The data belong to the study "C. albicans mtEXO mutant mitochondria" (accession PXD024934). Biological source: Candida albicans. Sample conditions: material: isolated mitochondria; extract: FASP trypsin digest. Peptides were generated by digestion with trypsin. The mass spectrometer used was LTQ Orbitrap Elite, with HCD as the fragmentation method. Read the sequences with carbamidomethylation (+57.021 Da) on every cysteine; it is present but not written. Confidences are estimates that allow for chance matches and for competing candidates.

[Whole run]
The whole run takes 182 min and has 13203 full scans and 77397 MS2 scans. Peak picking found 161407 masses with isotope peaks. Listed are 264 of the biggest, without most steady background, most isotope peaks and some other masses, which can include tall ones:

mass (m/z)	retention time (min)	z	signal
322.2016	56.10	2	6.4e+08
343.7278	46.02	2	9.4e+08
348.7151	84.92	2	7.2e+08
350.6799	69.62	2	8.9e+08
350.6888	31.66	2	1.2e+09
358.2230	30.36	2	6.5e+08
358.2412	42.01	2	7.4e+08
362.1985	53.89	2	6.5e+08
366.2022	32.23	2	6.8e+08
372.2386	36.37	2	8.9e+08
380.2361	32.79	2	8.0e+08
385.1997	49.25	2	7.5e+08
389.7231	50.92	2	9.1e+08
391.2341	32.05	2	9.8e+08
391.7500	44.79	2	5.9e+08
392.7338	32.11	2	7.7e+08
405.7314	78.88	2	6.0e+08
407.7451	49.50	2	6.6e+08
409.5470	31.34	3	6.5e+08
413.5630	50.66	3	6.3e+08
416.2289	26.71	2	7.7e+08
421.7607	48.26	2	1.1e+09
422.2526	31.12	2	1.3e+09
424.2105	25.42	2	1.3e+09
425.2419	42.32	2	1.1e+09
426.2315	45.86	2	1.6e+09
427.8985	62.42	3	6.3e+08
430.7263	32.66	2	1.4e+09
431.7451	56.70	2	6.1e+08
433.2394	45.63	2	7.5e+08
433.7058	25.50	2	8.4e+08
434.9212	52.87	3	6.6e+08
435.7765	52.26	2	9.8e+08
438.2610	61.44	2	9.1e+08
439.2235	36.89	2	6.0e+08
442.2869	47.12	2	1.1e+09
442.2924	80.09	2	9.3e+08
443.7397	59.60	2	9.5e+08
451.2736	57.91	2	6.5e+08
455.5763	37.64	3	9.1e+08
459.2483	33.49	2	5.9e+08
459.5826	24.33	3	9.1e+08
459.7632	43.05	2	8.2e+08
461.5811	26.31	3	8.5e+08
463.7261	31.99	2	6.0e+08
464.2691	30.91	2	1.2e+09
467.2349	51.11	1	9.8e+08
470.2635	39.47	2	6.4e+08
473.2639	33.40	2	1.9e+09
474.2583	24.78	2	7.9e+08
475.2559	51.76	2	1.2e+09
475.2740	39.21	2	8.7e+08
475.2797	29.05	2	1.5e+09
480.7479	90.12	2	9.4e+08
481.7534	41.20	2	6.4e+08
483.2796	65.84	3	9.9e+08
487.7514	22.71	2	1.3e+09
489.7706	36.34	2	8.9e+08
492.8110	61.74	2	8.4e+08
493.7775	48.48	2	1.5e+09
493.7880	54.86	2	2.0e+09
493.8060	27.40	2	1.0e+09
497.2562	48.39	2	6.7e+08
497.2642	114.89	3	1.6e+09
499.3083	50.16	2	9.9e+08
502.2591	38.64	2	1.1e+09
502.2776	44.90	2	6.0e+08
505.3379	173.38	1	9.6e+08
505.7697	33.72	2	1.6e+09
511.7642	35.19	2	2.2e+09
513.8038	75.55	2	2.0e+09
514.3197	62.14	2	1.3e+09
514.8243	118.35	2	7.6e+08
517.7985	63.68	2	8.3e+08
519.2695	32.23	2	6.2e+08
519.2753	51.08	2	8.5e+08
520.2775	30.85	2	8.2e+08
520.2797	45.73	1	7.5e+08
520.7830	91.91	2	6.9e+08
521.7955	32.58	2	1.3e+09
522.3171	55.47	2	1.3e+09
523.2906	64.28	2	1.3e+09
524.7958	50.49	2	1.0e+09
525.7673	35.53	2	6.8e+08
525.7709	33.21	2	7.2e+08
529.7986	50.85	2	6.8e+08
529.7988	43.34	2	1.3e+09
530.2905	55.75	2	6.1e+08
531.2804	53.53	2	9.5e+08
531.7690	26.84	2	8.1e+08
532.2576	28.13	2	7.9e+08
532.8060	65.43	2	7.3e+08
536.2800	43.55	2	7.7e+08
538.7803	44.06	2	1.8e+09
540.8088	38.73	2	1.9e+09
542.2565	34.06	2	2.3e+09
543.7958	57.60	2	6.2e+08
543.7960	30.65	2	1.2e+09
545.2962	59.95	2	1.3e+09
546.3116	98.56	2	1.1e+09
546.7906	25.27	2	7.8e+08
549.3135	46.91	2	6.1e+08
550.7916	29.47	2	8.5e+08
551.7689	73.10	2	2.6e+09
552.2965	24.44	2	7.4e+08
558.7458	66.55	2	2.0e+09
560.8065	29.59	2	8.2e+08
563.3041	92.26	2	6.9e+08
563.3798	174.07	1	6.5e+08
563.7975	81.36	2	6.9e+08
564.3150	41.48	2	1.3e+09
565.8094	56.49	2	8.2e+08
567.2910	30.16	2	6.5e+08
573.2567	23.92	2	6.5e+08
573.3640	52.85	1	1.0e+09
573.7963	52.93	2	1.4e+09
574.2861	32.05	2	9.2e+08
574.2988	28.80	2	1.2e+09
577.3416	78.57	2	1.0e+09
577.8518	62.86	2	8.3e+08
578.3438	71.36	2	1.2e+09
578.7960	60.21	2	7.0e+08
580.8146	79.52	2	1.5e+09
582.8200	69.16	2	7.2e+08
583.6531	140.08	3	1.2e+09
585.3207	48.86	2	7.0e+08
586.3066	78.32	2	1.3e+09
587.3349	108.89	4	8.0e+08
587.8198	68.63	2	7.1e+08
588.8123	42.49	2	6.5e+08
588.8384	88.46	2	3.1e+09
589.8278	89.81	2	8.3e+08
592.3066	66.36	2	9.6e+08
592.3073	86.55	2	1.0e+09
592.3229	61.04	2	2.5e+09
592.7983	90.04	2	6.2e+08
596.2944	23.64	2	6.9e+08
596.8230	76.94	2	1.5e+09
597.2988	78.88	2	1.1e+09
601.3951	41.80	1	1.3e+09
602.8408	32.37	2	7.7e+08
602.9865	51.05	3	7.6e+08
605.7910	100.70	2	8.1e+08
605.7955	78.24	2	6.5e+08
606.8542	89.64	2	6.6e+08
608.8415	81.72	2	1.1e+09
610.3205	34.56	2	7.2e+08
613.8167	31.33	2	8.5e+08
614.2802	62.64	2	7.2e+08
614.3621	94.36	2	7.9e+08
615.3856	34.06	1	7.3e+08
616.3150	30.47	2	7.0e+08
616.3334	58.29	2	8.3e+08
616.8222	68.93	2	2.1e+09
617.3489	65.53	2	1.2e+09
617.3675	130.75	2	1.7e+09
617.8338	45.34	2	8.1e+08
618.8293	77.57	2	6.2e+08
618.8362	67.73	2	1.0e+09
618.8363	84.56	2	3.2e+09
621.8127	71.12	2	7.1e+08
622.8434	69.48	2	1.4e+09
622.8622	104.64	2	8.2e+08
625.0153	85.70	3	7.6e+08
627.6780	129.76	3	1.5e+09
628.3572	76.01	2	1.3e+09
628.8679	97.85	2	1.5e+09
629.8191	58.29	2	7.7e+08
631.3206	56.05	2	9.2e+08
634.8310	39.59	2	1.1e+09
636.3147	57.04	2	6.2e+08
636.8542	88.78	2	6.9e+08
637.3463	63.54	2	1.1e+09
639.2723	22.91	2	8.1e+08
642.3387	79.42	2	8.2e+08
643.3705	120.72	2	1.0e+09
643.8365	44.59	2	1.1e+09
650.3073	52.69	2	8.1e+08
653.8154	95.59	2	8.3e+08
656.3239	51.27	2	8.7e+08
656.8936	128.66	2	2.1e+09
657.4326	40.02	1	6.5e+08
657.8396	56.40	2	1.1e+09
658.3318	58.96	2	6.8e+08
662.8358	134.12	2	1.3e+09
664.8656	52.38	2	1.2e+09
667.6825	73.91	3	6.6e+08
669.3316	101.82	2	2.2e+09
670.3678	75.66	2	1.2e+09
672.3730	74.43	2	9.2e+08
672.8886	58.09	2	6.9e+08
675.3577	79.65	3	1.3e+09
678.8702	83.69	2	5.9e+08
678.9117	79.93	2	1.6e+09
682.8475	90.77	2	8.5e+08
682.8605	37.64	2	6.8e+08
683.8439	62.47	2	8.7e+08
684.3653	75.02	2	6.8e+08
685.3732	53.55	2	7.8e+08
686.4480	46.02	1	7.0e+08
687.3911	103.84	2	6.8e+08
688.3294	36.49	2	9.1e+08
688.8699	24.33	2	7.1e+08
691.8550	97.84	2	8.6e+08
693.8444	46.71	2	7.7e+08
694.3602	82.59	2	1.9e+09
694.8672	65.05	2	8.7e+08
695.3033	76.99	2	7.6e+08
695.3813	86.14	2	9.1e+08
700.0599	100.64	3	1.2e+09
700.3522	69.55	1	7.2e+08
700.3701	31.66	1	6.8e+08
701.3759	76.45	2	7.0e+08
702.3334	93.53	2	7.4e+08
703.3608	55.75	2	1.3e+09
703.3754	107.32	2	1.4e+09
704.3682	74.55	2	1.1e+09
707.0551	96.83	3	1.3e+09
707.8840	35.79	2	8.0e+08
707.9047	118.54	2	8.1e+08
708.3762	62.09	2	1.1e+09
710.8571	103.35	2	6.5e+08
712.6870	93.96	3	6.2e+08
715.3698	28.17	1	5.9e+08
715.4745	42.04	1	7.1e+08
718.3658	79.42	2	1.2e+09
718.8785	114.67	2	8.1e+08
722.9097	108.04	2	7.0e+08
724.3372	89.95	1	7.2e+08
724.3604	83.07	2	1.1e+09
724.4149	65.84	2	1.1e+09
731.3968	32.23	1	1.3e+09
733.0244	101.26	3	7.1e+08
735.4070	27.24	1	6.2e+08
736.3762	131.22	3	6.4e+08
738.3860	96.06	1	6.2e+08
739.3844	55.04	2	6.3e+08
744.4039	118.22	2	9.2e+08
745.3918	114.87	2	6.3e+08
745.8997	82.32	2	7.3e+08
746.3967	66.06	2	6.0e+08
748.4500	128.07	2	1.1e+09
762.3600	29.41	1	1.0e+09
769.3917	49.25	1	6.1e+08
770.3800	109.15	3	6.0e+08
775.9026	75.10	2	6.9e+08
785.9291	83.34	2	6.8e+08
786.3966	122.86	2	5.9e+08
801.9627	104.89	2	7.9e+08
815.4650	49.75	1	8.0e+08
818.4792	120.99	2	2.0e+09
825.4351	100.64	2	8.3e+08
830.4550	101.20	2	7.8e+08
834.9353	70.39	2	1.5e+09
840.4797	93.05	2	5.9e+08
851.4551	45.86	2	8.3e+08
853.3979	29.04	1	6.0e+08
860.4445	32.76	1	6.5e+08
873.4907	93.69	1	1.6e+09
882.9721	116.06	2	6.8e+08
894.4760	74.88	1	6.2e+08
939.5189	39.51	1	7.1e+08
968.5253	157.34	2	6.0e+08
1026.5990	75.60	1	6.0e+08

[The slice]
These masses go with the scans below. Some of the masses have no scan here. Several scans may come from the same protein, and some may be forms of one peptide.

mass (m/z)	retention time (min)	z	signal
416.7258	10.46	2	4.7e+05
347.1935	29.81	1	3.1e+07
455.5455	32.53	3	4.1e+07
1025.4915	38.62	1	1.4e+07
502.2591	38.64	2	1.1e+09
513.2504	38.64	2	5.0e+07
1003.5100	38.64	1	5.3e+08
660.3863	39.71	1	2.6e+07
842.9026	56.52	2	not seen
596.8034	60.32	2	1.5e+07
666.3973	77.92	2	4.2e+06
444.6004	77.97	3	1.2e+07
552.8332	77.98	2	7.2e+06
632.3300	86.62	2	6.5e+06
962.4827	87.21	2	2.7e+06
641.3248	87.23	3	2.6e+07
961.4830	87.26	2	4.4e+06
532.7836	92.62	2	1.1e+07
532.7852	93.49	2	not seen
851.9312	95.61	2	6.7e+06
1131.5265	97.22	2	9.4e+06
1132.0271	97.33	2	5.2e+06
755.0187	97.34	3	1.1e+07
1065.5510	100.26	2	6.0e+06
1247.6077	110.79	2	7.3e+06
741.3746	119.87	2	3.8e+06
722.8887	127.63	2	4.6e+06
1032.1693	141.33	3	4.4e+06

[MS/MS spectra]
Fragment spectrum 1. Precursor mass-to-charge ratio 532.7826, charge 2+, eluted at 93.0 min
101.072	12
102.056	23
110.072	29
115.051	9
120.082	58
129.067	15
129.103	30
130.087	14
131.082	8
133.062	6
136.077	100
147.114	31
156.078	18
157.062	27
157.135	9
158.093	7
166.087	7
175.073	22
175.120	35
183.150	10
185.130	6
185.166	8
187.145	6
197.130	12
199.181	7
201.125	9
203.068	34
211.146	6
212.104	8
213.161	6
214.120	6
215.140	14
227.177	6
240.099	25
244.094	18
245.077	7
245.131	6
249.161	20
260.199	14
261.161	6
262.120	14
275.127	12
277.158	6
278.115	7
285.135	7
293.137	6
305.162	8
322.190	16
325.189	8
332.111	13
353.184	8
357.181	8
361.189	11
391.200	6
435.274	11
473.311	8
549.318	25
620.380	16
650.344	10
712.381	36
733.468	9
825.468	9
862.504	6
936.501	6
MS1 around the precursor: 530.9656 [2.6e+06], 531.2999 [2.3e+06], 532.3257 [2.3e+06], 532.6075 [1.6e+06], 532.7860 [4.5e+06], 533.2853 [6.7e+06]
Assignment: SDELFNVIK
Probability correct: 0.90
From: GTPase-activating protein GYP5 (GYP5, A0A1D8PIQ7)
Identified fragments:
imm E 102.056
imm F 120.082
y1-H2O 129.103
y1-NH3 130.087
y1 147.114
a2 175.073
b2 203.068
y2 260.199
b3 332.111
internal FNV 361.189
y4 473.311
y5 620.380
y6 733.468
y7 862.504

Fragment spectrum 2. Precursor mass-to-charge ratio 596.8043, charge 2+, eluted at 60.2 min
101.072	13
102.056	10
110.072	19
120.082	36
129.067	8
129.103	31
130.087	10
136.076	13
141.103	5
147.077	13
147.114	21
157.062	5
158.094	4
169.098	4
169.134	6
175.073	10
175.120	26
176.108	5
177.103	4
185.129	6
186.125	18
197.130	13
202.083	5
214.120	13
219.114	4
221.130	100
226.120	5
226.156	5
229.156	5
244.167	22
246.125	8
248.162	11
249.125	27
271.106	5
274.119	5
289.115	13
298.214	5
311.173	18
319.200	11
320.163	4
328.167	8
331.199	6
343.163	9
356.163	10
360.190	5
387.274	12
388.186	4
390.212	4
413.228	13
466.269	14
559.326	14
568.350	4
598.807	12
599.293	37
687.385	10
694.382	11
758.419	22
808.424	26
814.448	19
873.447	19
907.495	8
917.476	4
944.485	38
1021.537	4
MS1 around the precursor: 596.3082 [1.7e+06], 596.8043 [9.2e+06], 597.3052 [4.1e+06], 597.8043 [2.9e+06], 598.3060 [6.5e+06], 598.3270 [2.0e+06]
Assignment: TFADAQGDVLR
Probability correct: 0.99
From: methylmalonate-semialdehyde dehydrogenase (CoA acylating) (ALD6, A0A1D8PM94)
Identified fragments:
imm Q 101.072
imm F 120.082
y1-NH3 158.094
y1 175.120
a2 221.130
b2 249.125
b3 320.163
y3 387.274
y5 559.326
y6 687.385
y7 758.419
y8 873.447
y9 944.485

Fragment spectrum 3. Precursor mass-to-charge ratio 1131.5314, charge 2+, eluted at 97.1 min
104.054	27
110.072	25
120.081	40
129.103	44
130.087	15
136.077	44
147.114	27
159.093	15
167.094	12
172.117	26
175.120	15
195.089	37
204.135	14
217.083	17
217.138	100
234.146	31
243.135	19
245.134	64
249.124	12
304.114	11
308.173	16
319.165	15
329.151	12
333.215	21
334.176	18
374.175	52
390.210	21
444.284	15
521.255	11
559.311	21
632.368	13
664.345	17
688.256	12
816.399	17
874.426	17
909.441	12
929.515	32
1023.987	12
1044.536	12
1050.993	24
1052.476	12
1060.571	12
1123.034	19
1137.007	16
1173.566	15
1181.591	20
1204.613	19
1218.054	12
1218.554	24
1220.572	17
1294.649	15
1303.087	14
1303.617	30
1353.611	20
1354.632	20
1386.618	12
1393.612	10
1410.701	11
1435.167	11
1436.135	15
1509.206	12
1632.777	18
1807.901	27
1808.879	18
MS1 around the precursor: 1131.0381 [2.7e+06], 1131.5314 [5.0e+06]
Assignment: SESDTWFDIHDPATNNVVSK
Probability correct: 0.90
From: methylmalonate-semialdehyde dehydrogenase (CoA acylating) (ALD6, A0A1D8PM94)
Identified fragments:
imm H 110.072
imm F 120.081
y1-H2O 129.103
y1-NH3 130.087
y1 147.114
imm W 159.093
b2 217.083
y2 234.146
b3 304.114
y3 333.215
b6-H2O 688.256
y9 929.515
y10 1044.536
y11 1181.591

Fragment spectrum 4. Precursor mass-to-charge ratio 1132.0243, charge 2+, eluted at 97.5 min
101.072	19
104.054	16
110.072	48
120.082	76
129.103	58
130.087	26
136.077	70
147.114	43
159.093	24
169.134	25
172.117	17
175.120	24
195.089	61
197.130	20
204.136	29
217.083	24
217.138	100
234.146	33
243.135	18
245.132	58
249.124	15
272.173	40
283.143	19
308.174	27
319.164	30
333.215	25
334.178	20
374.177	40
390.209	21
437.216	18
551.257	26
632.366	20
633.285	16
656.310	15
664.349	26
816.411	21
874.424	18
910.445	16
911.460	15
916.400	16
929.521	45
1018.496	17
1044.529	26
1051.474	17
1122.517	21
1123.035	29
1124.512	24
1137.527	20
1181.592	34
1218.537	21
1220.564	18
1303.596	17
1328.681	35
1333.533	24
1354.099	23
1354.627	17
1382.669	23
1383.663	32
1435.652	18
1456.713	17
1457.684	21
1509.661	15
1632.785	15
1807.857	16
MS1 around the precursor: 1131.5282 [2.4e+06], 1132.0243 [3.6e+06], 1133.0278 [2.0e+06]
Assignment: SESDTWFDIHDPATNNVVSK selected as M+1
Probability correct: 0.75
Also possible: none of these [0.25]
From: methylmalonate-semialdehyde dehydrogenase (CoA acylating) (ALD6, A0A1D8PM94), if the peptide is right
Identified fragments:
imm H 110.072
imm F 120.082
y1-H2O 129.103
y1-NH3 130.087
y1 147.114
imm W 159.093
b2 217.083
y2 234.146
y3 333.215
y9 929.521
y10 1044.529
p-H2O 2+ 1122.517
y11 1181.592
b11 1333.533

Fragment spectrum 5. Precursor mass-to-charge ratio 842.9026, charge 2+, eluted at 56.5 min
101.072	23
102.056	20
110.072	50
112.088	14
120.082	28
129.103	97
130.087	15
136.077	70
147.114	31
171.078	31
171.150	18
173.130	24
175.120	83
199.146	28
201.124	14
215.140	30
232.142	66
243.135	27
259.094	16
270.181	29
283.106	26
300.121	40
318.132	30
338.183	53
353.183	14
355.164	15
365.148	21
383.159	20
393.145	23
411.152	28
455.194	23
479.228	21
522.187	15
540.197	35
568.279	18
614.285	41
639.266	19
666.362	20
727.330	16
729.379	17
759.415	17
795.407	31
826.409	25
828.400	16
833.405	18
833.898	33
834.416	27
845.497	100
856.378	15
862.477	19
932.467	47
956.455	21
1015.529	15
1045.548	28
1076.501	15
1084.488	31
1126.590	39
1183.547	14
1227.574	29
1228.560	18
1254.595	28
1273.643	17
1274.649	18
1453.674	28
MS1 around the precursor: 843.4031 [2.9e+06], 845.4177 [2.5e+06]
Assignment: STEIAVDLEHHDYR
Probability correct: 0.99
From: Exosome nuclease subunit (RRP6, A0A1D8PDF4)
Identified fragments:
imm E 102.056
imm H 110.072
imm R-NH3 112.088
imm Y 136.077
b2-H2O 171.078
y1 175.120
b3-H2O 300.121
b3 318.132
y2 338.183
y5 727.330
p-H2O 2+ 833.898
y6 856.378
y8 1084.488
y9 1183.547
y10 1254.595

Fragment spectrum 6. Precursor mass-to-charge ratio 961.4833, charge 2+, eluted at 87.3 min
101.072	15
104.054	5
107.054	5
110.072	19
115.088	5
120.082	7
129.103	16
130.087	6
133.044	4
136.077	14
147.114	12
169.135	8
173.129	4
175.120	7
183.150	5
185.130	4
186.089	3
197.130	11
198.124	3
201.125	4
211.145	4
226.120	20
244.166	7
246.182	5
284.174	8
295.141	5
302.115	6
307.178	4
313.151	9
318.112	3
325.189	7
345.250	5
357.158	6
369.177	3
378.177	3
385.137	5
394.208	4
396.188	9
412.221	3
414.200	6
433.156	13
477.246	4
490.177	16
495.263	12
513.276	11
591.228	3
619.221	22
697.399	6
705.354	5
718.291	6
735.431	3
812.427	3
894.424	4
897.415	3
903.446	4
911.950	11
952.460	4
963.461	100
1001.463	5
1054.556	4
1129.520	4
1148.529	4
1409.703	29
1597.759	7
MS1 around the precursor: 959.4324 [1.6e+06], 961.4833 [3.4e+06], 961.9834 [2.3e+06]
Assignment: VPQSTPEELEDAIASAHK
Probability correct: 0.99
From: methylmalonate-semialdehyde dehydrogenase (CoA acylating) (ALD6, A0A1D8PM94)
Identified fragments:
imm Q 101.072
imm H 110.072
y1-H2O 129.103
y1-NH3 130.087
y1 147.114
a2 169.135
internal AI 185.130
b2 197.130
internal PQ-CO 198.124
internal PQ 226.120
y2 284.174
internal PQS-H2O 295.141
b3-H2O 307.178
internal PQS 313.151
b3 325.189
b4-H2O 394.208
b4 412.221
internal PQST 414.200
b5-H2O 495.263
b5 513.276
y7 697.399
y13 2+ 705.354
y8 812.427
y17-NH3 2+ 903.446
y17 2+ 911.950
y10 1054.556
b13 1409.703

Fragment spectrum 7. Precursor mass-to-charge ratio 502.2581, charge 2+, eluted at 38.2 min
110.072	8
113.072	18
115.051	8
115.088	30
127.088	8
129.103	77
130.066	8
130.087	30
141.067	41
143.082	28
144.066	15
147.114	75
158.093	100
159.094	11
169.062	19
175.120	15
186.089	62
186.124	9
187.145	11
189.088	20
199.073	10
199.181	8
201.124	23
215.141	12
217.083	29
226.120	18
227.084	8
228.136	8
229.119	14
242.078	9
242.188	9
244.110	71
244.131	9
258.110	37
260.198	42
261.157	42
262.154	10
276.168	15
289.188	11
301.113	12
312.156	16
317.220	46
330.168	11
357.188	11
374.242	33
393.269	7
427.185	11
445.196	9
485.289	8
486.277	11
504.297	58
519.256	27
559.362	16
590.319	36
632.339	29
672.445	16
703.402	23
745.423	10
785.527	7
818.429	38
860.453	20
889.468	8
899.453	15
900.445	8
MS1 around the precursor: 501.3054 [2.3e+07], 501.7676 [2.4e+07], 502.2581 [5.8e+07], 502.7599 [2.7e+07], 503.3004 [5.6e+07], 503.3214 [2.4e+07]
Assignment: NADLSELNK
Probability correct: 0.99
From: Uncharacterized protein (CAALFM_C204170CA, A0A1D8PH39)
Identified fragments:
y1-H2O 129.103
y1-NH3 130.087
y1 147.114
a2 158.093
b2-NH3 169.062
b2 186.089
y2-NH3 244.131
y2 261.157
b3 301.113
internal LSE-H2O 312.156
internal LSE 330.168
y3 374.242
internal DLSE 445.196
y5 590.319
y6 703.402
y7 818.429
y8 889.468

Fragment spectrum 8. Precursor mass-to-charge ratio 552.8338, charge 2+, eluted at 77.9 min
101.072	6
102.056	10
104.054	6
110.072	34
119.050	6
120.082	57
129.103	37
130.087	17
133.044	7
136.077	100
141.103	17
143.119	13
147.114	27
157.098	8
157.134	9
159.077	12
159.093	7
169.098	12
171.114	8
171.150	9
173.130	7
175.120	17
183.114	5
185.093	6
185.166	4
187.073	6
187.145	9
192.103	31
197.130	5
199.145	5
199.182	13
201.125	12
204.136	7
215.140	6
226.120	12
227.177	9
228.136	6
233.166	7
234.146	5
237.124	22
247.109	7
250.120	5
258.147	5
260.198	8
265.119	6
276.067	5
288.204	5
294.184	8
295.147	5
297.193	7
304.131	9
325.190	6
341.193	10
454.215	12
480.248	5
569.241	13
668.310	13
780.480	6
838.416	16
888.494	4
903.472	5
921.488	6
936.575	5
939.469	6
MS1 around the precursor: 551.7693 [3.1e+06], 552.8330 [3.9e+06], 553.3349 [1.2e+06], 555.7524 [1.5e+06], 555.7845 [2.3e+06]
Assignment: PAGVLNIVHGK
Probability correct: 0.99
From: methylmalonate-semialdehyde dehydrogenase (CoA acylating) (ALD6, A0A1D8PM94)
Identified fragments:
imm H 110.072
y1-H2O 129.103
y1-NH3 130.087
a2 141.103
y1 147.114
b2 169.098
y2 204.136
b3 226.120
internal AGV 228.136
a4 297.193
b4 325.190
y3 341.193
y7 780.480
y9 936.575

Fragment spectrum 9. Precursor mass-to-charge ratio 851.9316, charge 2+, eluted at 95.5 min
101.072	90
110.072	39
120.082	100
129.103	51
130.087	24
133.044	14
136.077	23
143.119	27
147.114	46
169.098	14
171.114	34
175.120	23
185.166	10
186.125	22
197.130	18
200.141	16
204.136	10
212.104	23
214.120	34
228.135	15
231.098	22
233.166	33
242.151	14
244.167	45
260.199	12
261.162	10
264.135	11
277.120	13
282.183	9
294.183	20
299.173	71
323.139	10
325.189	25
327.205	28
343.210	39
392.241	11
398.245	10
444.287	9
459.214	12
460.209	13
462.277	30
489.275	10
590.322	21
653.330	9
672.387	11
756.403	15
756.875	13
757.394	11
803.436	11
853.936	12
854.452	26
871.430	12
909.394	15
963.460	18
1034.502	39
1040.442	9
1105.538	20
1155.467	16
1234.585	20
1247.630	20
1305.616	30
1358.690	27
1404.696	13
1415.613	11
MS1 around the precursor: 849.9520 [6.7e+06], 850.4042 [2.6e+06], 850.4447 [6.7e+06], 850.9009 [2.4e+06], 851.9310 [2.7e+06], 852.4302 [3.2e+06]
Assignment: GLQVAEAACNVTNDLK
Probability correct: 0.99
From: methylmalonate-semialdehyde dehydrogenase (CoA acylating) (ALD6, A0A1D8PM94)
Identified fragments:
imm Q 101.072
y1-H2O 129.103
y1-NH3 130.087
imm C(cam) 133.044
a2 143.119
y1 147.114
b2 171.114
y2 260.199
b3 299.173
b4 398.245
y4 489.275
y5 590.322
y7 803.436
y8 963.460
y9 1034.502
y10 1105.538
y11 1234.585
y12 1305.616
y13 1404.696

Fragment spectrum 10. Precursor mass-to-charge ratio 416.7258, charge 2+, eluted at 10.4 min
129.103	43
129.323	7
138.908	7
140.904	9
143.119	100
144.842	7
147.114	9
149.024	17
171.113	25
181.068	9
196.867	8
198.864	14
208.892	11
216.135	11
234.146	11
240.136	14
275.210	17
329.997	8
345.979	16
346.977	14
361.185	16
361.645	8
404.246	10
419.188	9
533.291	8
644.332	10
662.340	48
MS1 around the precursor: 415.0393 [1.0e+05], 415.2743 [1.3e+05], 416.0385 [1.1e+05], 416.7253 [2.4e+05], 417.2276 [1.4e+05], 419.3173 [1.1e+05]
Assignment: AVEEEKK
Probability correct: 0.99
From: Uncharacterized protein (CAALFM_C204170CA, A0A1D8PH39)
Identified fragments:
y1-H2O 129.103
a2 143.119
y1 147.114
b2 171.113
y2 275.210
y4 533.291
y5-H2O 644.332
y5 662.340

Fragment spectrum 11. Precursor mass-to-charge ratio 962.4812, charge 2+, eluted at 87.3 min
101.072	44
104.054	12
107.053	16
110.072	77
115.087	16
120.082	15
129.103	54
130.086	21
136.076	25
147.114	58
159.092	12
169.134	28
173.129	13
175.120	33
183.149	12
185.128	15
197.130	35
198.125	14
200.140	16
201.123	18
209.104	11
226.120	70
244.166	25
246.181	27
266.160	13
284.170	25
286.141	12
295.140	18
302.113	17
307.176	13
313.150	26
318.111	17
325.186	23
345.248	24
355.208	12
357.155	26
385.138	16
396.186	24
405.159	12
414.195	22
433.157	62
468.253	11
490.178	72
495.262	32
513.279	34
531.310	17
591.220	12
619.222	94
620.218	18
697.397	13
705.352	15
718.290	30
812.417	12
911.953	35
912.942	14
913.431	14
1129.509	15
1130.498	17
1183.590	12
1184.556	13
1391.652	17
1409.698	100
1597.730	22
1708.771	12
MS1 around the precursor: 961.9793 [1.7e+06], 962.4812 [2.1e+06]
Assignment: VPQSTPEELEDAIASAHK selected as M+2
Probability correct: 0.99
From: methylmalonate-semialdehyde dehydrogenase (CoA acylating) (ALD6, A0A1D8PM94)
Identified fragments:
imm Q 101.072
imm H 110.072
y1-H2O 129.103
y1-NH3 130.086
y1 147.114
a2 169.134
b2 197.130
y2-H2O 266.160
y2 284.170
internal STP 286.141
internal PQS-H2O 295.140
b3-H2O 307.176
internal PQS 313.150
b3 325.186
y3 355.208
internal PQST 414.195
b5-H2O 495.262
y5 513.279
y7 697.397
y13 2+ 705.352
y8 812.417
y17 2+ 911.953
y11 1183.590
b13-H2O 1391.652
b13 1409.698
y16-NH3 1708.771

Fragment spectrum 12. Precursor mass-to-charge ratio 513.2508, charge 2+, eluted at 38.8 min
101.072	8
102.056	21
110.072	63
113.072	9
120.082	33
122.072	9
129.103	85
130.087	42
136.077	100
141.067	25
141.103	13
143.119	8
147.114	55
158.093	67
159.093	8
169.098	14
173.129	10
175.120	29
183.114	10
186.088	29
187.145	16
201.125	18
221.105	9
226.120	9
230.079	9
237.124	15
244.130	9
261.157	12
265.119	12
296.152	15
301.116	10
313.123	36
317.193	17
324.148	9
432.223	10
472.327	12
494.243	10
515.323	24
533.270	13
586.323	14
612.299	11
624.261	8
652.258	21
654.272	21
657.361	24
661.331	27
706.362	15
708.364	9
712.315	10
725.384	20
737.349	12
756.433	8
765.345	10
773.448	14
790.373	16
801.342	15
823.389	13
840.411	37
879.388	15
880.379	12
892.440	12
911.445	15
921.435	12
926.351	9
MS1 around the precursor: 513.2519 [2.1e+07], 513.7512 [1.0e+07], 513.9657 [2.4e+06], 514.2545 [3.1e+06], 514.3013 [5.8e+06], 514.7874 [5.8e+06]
Relative to scan 7, the neutral mass is about 21.99 Da heavier. The peaks in common include scan 7's b2, b3, y1 and y2. Shifted by that mass: scan 7's y5 to 612.299, y6 to 725.384, y7 to 840.411, y8 to 911.445.
Assignment: NADLSELNK with a sodium ion in place of a proton (+21.982 Da) (unlocalised)
Probability correct: 0.90
From: Uncharacterized protein (CAALFM_C204170CA, A0A1D8PH39)
Identified fragments:
y1-H2O 129.103
y1-NH3 130.087
y1 147.114
a2 158.093
b2 186.088
y2-NH3 244.130
y2 261.157
b3 301.116
y5 612.299
a6 624.261
b6 652.258
y6-NH3 708.364
y6 725.384
a7 737.349
b7 765.345
y7-NH3 823.389
y7 840.411
b8 879.388
y8 911.445

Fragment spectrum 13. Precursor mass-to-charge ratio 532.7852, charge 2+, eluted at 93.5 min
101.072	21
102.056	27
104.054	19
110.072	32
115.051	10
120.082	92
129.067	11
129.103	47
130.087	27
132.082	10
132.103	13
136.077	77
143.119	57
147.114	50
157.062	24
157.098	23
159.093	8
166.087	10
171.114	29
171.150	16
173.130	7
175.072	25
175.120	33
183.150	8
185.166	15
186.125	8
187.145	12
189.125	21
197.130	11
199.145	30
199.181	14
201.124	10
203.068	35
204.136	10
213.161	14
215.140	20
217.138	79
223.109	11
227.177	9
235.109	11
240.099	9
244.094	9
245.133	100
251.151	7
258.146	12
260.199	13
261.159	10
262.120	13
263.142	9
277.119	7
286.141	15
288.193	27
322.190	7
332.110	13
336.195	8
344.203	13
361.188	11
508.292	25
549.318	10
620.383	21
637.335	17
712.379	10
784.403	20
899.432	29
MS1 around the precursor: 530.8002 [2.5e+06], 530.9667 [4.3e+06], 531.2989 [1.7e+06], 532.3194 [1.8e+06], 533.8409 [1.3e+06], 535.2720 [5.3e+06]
The same precursor as scan 1. Recurring here: that scan's b2, b3, y1, y2 and y5.
Assignment: SDELFNVIK
Probability correct: 0.99
From: GTPase-activating protein GYP5 (GYP5, A0A1D8PIQ7)
Identified fragments:
imm E 102.056
imm F 120.082
y1-H2O 129.103
y1-NH3 130.087
y1 147.114
a2 175.072
b2 203.068
y2 260.199
b3 332.110
y5 620.383

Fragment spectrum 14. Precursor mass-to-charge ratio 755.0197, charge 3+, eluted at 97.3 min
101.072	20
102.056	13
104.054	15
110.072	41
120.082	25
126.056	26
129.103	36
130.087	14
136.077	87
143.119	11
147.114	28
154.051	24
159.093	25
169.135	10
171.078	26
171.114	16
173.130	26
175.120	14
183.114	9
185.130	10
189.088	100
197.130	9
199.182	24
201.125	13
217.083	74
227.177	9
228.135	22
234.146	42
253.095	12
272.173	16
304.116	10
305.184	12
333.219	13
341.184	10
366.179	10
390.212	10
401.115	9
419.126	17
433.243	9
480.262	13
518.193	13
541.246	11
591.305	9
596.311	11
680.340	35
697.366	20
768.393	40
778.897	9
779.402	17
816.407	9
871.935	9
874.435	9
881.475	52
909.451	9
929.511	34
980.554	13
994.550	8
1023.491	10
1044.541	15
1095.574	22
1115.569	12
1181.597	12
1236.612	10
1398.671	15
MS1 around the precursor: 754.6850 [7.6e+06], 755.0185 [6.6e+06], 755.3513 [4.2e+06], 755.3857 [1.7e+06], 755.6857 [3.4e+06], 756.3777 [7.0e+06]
Assignment: SESDTWFDIHDPATNNVVSK selected as M+1
Probability correct: 0.99
From: methylmalonate-semialdehyde dehydrogenase (CoA acylating) (ALD6, A0A1D8PM94)
Identified fragments:
imm E 102.056
imm H 110.072
imm F 120.082
y1-H2O 129.103
y1-NH3 130.087
y1 147.114
imm W 159.093
a2 189.088
b2 217.083
y2 234.146
b3 304.116
y3 333.219
internal DIH 366.179
y11 2+ 591.305
y14 2+ 778.897
y14 2+ 13C 779.402
y15 2+ 871.935
y9 929.511
y18 2+ 1023.491
y10 1044.541
y11 1181.597

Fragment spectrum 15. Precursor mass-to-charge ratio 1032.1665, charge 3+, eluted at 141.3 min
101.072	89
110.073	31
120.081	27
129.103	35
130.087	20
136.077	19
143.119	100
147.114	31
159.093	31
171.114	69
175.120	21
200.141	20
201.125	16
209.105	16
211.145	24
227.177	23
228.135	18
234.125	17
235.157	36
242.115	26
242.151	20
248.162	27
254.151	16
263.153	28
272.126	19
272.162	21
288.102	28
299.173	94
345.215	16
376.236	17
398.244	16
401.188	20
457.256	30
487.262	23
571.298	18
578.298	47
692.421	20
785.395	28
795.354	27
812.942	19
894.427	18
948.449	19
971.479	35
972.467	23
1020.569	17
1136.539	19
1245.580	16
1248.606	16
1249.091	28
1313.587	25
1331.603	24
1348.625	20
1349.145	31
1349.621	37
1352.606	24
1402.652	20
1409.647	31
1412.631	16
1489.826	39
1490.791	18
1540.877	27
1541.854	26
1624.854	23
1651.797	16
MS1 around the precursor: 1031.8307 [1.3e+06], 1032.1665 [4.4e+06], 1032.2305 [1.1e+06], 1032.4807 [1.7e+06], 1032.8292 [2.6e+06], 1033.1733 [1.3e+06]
Assignment: GLQVAEAACNVTNDLKGESLEVATDMETK selected as M+1
Probability correct: 0.80
Also possible: none of these [0.20]
From: methylmalonate-semialdehyde dehydrogenase (CoA acylating) (ALD6, A0A1D8PM94), if the peptide is right
Identified fragments:
imm Q 101.072
y1-H2O 129.103
y1-NH3 130.087
a2 143.119
y1 147.114
b2 171.114
y2 248.162
internal VAT-H2O 254.151
internal AEA 272.126
internal VAT 272.162
b3 299.173
b4 398.244
y7 795.354
y8 894.427
y10 1136.539
y23 2+ 1248.606
y25 2+ 1348.625
y12 1352.606
y13 1409.647

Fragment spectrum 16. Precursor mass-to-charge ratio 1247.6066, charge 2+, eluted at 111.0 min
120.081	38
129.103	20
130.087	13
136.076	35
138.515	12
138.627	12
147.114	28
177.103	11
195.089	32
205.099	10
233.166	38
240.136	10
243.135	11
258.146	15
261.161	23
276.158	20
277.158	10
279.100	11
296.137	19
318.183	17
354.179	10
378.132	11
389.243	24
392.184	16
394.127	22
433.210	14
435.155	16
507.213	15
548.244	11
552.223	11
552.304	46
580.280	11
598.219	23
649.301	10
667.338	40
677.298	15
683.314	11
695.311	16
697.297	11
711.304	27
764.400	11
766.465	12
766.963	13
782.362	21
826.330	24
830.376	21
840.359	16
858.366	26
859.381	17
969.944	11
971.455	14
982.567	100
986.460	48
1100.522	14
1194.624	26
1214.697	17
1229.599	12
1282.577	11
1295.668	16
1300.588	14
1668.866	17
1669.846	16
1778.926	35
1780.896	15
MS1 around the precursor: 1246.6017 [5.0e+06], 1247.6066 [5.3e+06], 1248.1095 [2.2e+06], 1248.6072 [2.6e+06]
Assignment: GHTTANDEPYLTPSFVNNEFIK
Probability correct: 0.90
From: methylmalonate-semialdehyde dehydrogenase (CoA acylating) (ALD6, A0A1D8PM94)
Identified fragments:
imm F 120.081
y1-H2O 129.103
y1-NH3 130.087
imm Y 136.076
y1 147.114
b2 195.089
b3 296.137
internal TPSF 433.210
b7 697.297
y6 764.400
b8 826.330
y10 1194.624
b12-H2O 1282.577
y11 1295.668
b12 1300.588
y14 1668.866
y15-NH3 1780.896

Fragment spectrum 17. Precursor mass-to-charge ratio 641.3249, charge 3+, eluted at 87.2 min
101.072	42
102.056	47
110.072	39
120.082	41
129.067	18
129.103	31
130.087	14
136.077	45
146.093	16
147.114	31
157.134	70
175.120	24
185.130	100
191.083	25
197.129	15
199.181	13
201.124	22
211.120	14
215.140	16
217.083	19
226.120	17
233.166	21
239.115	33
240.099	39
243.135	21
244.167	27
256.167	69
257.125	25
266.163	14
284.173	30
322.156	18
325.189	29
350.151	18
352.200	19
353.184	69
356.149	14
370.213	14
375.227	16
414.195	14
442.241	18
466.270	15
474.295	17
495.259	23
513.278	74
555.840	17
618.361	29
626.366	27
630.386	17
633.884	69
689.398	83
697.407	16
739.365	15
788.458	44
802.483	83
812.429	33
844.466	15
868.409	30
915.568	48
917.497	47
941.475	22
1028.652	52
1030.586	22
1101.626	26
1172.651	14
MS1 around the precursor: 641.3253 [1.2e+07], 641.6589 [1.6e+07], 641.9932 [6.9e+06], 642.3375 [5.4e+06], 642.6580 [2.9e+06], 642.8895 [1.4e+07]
The same neutral mass as scan 6, in a different charge state and at about the same time. Shared peaks include scan 6's b2, b3, y1, y2, y7 and y8.
Assignment: VPQSTPEELEDAIASAHK
Probability correct: 0.99
From: methylmalonate-semialdehyde dehydrogenase (CoA acylating) (ALD6, A0A1D8PM94)
Identified fragments:
imm Q 101.072
imm E 102.056
imm H 110.072
y1-H2O 129.103
y1-NH3 130.087
y1 147.114
b2 197.129
internal AIA 256.167
y2-H2O 266.163
y2 284.173
b3 325.189
internal PEE 356.149
y4 442.241
b5-H2O 495.259
y5 513.278
y6 626.366
y7 697.407
b7 739.365
y8 812.429
b8 868.409
y9 941.475

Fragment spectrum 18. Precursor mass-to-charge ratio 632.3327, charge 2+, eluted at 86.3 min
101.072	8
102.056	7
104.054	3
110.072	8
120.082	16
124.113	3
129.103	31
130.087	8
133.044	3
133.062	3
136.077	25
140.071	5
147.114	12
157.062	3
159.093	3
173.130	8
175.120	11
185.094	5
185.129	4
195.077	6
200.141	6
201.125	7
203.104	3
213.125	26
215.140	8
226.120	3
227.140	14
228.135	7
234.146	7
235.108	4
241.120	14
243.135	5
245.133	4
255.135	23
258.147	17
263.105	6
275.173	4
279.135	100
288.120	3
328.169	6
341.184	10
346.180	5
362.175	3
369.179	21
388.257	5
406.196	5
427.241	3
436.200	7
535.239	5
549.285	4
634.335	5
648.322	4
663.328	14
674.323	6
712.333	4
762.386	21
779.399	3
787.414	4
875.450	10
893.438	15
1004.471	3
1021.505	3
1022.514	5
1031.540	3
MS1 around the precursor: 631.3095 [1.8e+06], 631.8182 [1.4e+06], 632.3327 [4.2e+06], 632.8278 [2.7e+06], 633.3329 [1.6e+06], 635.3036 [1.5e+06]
Assignment: no peptide assigned

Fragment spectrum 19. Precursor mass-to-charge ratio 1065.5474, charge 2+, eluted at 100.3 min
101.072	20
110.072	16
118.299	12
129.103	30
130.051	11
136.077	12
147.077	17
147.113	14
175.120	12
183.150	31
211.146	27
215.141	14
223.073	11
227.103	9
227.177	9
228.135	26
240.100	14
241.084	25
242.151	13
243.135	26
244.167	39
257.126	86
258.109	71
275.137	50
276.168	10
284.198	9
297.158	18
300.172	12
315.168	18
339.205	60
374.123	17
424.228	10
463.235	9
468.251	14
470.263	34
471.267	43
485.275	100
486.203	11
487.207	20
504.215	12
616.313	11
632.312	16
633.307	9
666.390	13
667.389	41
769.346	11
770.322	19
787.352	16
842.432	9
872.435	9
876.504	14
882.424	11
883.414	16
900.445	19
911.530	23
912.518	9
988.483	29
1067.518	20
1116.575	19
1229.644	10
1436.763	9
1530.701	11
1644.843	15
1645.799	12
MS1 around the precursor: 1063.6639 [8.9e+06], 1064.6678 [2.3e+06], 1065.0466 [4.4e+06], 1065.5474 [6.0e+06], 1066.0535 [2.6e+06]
Assignment: LNSVDEEILKPSTSMPIQQ selected as M+1
Probability correct: 0.99
From: methylmalonate-semialdehyde dehydrogenase (CoA acylating) (ALD6, A0A1D8PM94)
Identified fragments:
imm Q 101.072
y1-NH3 130.051
y1 147.077
b2 228.135
y2-H2O 257.126
y2-NH3 258.109
y2 275.137
b3-H2O 297.158
b3 315.168
internal PIQ 339.205
internal DEE 374.123
y4-NH3 468.251
y4 485.275
internal DEEI 487.207
internal PSTSM 504.215
y5 616.313
b7-H2O 769.346
b7-NH3 770.322
b7 787.352
a8 872.435
b8-H2O 882.424
b8-NH3 883.414
b8 900.445
y9 988.483
y10 1116.575
b15 1644.843

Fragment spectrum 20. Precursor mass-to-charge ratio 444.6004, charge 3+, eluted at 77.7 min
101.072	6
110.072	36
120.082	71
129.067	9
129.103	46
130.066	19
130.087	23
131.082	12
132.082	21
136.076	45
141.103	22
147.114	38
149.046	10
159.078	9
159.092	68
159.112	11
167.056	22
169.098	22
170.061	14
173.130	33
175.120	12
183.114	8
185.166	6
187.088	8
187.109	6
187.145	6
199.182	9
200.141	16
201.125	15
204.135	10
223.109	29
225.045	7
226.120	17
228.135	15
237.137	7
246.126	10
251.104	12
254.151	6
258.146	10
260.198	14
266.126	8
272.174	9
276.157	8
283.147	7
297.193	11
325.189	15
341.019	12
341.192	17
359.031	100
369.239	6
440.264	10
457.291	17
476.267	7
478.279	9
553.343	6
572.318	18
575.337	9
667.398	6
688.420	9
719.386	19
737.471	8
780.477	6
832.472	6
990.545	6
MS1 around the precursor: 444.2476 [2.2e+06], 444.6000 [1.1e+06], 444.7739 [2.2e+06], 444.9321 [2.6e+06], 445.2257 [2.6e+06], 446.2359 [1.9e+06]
Against scan 8, this peptide measures about 227.13 Da heavier. The two peak together, so the shorter may have broken off the longer in the ion source. Recurring here: scan 8's y1, y2, y3 and y7.
Assignment: AGVPAGVLNIVHGK
Probability correct: 0.99
From: methylmalonate-semialdehyde dehydrogenase (CoA acylating) (ALD6, A0A1D8PM94)
Identified fragments:
a2 101.072
imm H 110.072
b2 129.067
y1-H2O 129.103
y1-NH3 130.087
y1 147.114
y2-NH3 187.109
a3 200.141
y2 204.135
internal PAG 226.120
b3 228.135
internal GVP 254.151
a4 297.193
b4 325.189
y3 341.192
y4 440.264
y6 667.398
y7 780.477

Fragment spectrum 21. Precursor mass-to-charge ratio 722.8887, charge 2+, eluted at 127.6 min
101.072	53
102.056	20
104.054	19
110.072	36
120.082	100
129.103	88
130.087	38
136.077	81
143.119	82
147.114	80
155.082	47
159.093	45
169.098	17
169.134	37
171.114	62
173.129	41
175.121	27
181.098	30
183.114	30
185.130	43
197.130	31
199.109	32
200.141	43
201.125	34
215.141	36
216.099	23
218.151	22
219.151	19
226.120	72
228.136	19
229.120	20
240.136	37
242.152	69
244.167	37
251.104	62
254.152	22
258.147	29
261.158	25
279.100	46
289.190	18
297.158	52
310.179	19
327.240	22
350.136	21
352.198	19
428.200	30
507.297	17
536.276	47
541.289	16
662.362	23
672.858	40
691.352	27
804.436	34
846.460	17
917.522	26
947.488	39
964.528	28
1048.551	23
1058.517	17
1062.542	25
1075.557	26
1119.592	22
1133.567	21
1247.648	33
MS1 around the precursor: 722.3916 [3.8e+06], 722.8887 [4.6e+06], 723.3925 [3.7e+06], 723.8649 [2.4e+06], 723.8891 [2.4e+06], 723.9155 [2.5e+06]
Assignment: VPGAAMIICELAAK selected as M+1
Probability correct: 0.90
From: methylmalonate-semialdehyde dehydrogenase (CoA acylating) (ALD6, A0A1D8PM94)
Identified fragments:
imm E 102.056
imm M 104.054
y1-H2O 129.103
y1-NH3 130.087
y1 147.114
a2 169.134
b2 197.130
y2-H2O 200.141
y2-NH3 201.125
y2 218.151
internal PGA 226.120
b3 254.152
y3 289.190
internal PGAA 297.158
internal PGAAM 428.200
y13 2+ 672.858
y6 691.352
y7 804.436
y8 917.522
y9 1048.551
y10 1119.592
y12 1247.648

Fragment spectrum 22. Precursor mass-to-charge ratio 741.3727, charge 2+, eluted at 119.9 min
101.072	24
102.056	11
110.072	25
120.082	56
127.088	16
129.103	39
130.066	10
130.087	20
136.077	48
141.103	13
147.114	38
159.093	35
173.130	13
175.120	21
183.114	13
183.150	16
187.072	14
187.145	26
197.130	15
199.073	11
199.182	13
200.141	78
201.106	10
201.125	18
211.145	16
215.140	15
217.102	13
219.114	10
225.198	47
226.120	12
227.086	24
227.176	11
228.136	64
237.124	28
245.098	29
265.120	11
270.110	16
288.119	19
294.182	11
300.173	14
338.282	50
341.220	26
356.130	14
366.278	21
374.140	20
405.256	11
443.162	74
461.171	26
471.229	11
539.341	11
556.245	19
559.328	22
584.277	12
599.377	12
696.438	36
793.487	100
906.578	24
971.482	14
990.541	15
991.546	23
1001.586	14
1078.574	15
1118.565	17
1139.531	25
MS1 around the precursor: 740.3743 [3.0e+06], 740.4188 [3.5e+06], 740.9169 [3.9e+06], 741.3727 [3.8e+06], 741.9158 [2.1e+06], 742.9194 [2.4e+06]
Assignment: no reliable match

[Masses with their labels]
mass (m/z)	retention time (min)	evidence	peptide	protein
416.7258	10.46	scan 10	AVEEEKK	Uncharacterized protein (A0A1D8PH39)
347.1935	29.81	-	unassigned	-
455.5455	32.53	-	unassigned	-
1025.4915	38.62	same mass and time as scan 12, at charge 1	NADLSELNK with a sodium ion in place of a proton (+21.982 Da); the site is not settled	Uncharacterized protein (A0A1D8PH39)
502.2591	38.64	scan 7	NADLSELNK	Uncharacterized protein (A0A1D8PH39)
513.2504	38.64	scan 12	NADLSELNK with a sodium ion in place of a proton (+21.982 Da); the site is not settled	Uncharacterized protein (A0A1D8PH39)
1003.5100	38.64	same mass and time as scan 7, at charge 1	NADLSELNK	Uncharacterized protein (A0A1D8PH39)
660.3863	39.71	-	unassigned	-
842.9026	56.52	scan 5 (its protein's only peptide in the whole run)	STEIAVDLEHHDYR	RRP6 (rests on one peptide)
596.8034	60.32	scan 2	TFADAQGDVLR	ALD6
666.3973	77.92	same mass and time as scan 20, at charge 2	AGVPAGVLNIVHGK	ALD6
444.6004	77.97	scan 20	AGVPAGVLNIVHGK	ALD6
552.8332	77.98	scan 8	PAGVLNIVHGK	ALD6
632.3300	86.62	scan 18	unassigned	-
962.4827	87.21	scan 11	VPQSTPEELEDAIASAHK selected as M+2	ALD6
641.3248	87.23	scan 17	VPQSTPEELEDAIASAHK	ALD6
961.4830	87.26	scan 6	VPQSTPEELEDAIASAHK	ALD6
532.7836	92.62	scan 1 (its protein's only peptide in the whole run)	SDELFNVIK	GYP5 (rests on one peptide)
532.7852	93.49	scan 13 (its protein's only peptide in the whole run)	SDELFNVIK	GYP5 (rests on one peptide)
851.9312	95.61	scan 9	GLQVAEAACNVTNDLK	ALD6
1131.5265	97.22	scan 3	SESDTWFDIHDPATNNVVSK	ALD6
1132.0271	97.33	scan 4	SESDTWFDIHDPATNNVVSK selected as M+1 (uncertain)	ALD6, if the peptide is right
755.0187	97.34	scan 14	SESDTWFDIHDPATNNVVSK selected as M+1	ALD6
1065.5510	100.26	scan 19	LNSVDEEILKPSTSMPIQQ selected as M+1	ALD6
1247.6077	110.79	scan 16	GHTTANDEPYLTPSFVNNEFIK	ALD6
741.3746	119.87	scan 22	unassigned	-
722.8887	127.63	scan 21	VPGAAMIICELAAK selected as M+1	ALD6
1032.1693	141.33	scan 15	GLQVAEAACNVTNDLKGESLEVATDMETK selected as M+1 (uncertain)	ALD6, if the peptide is right

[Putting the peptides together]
- Scans 2, 3, 6, 8, 9, 11, 14, 16, 17, 19, 20 and 21: 9 peptides of methylmalonate-semialdehyde dehydrogenase (CoA acylating) (ALD6, A0A1D8PM94). These scans cover residues 29-88, 130-156, 213-240 and 523-541 of its 541 residues. Scans 4 and 15 may belong here too.
- Scans 7, 10 and 12: 2 peptides of Uncharacterized protein (CAALFM_C204170CA, A0A1D8PH39). These scans cover residues 57-65 and 70-76 of its 76 residues.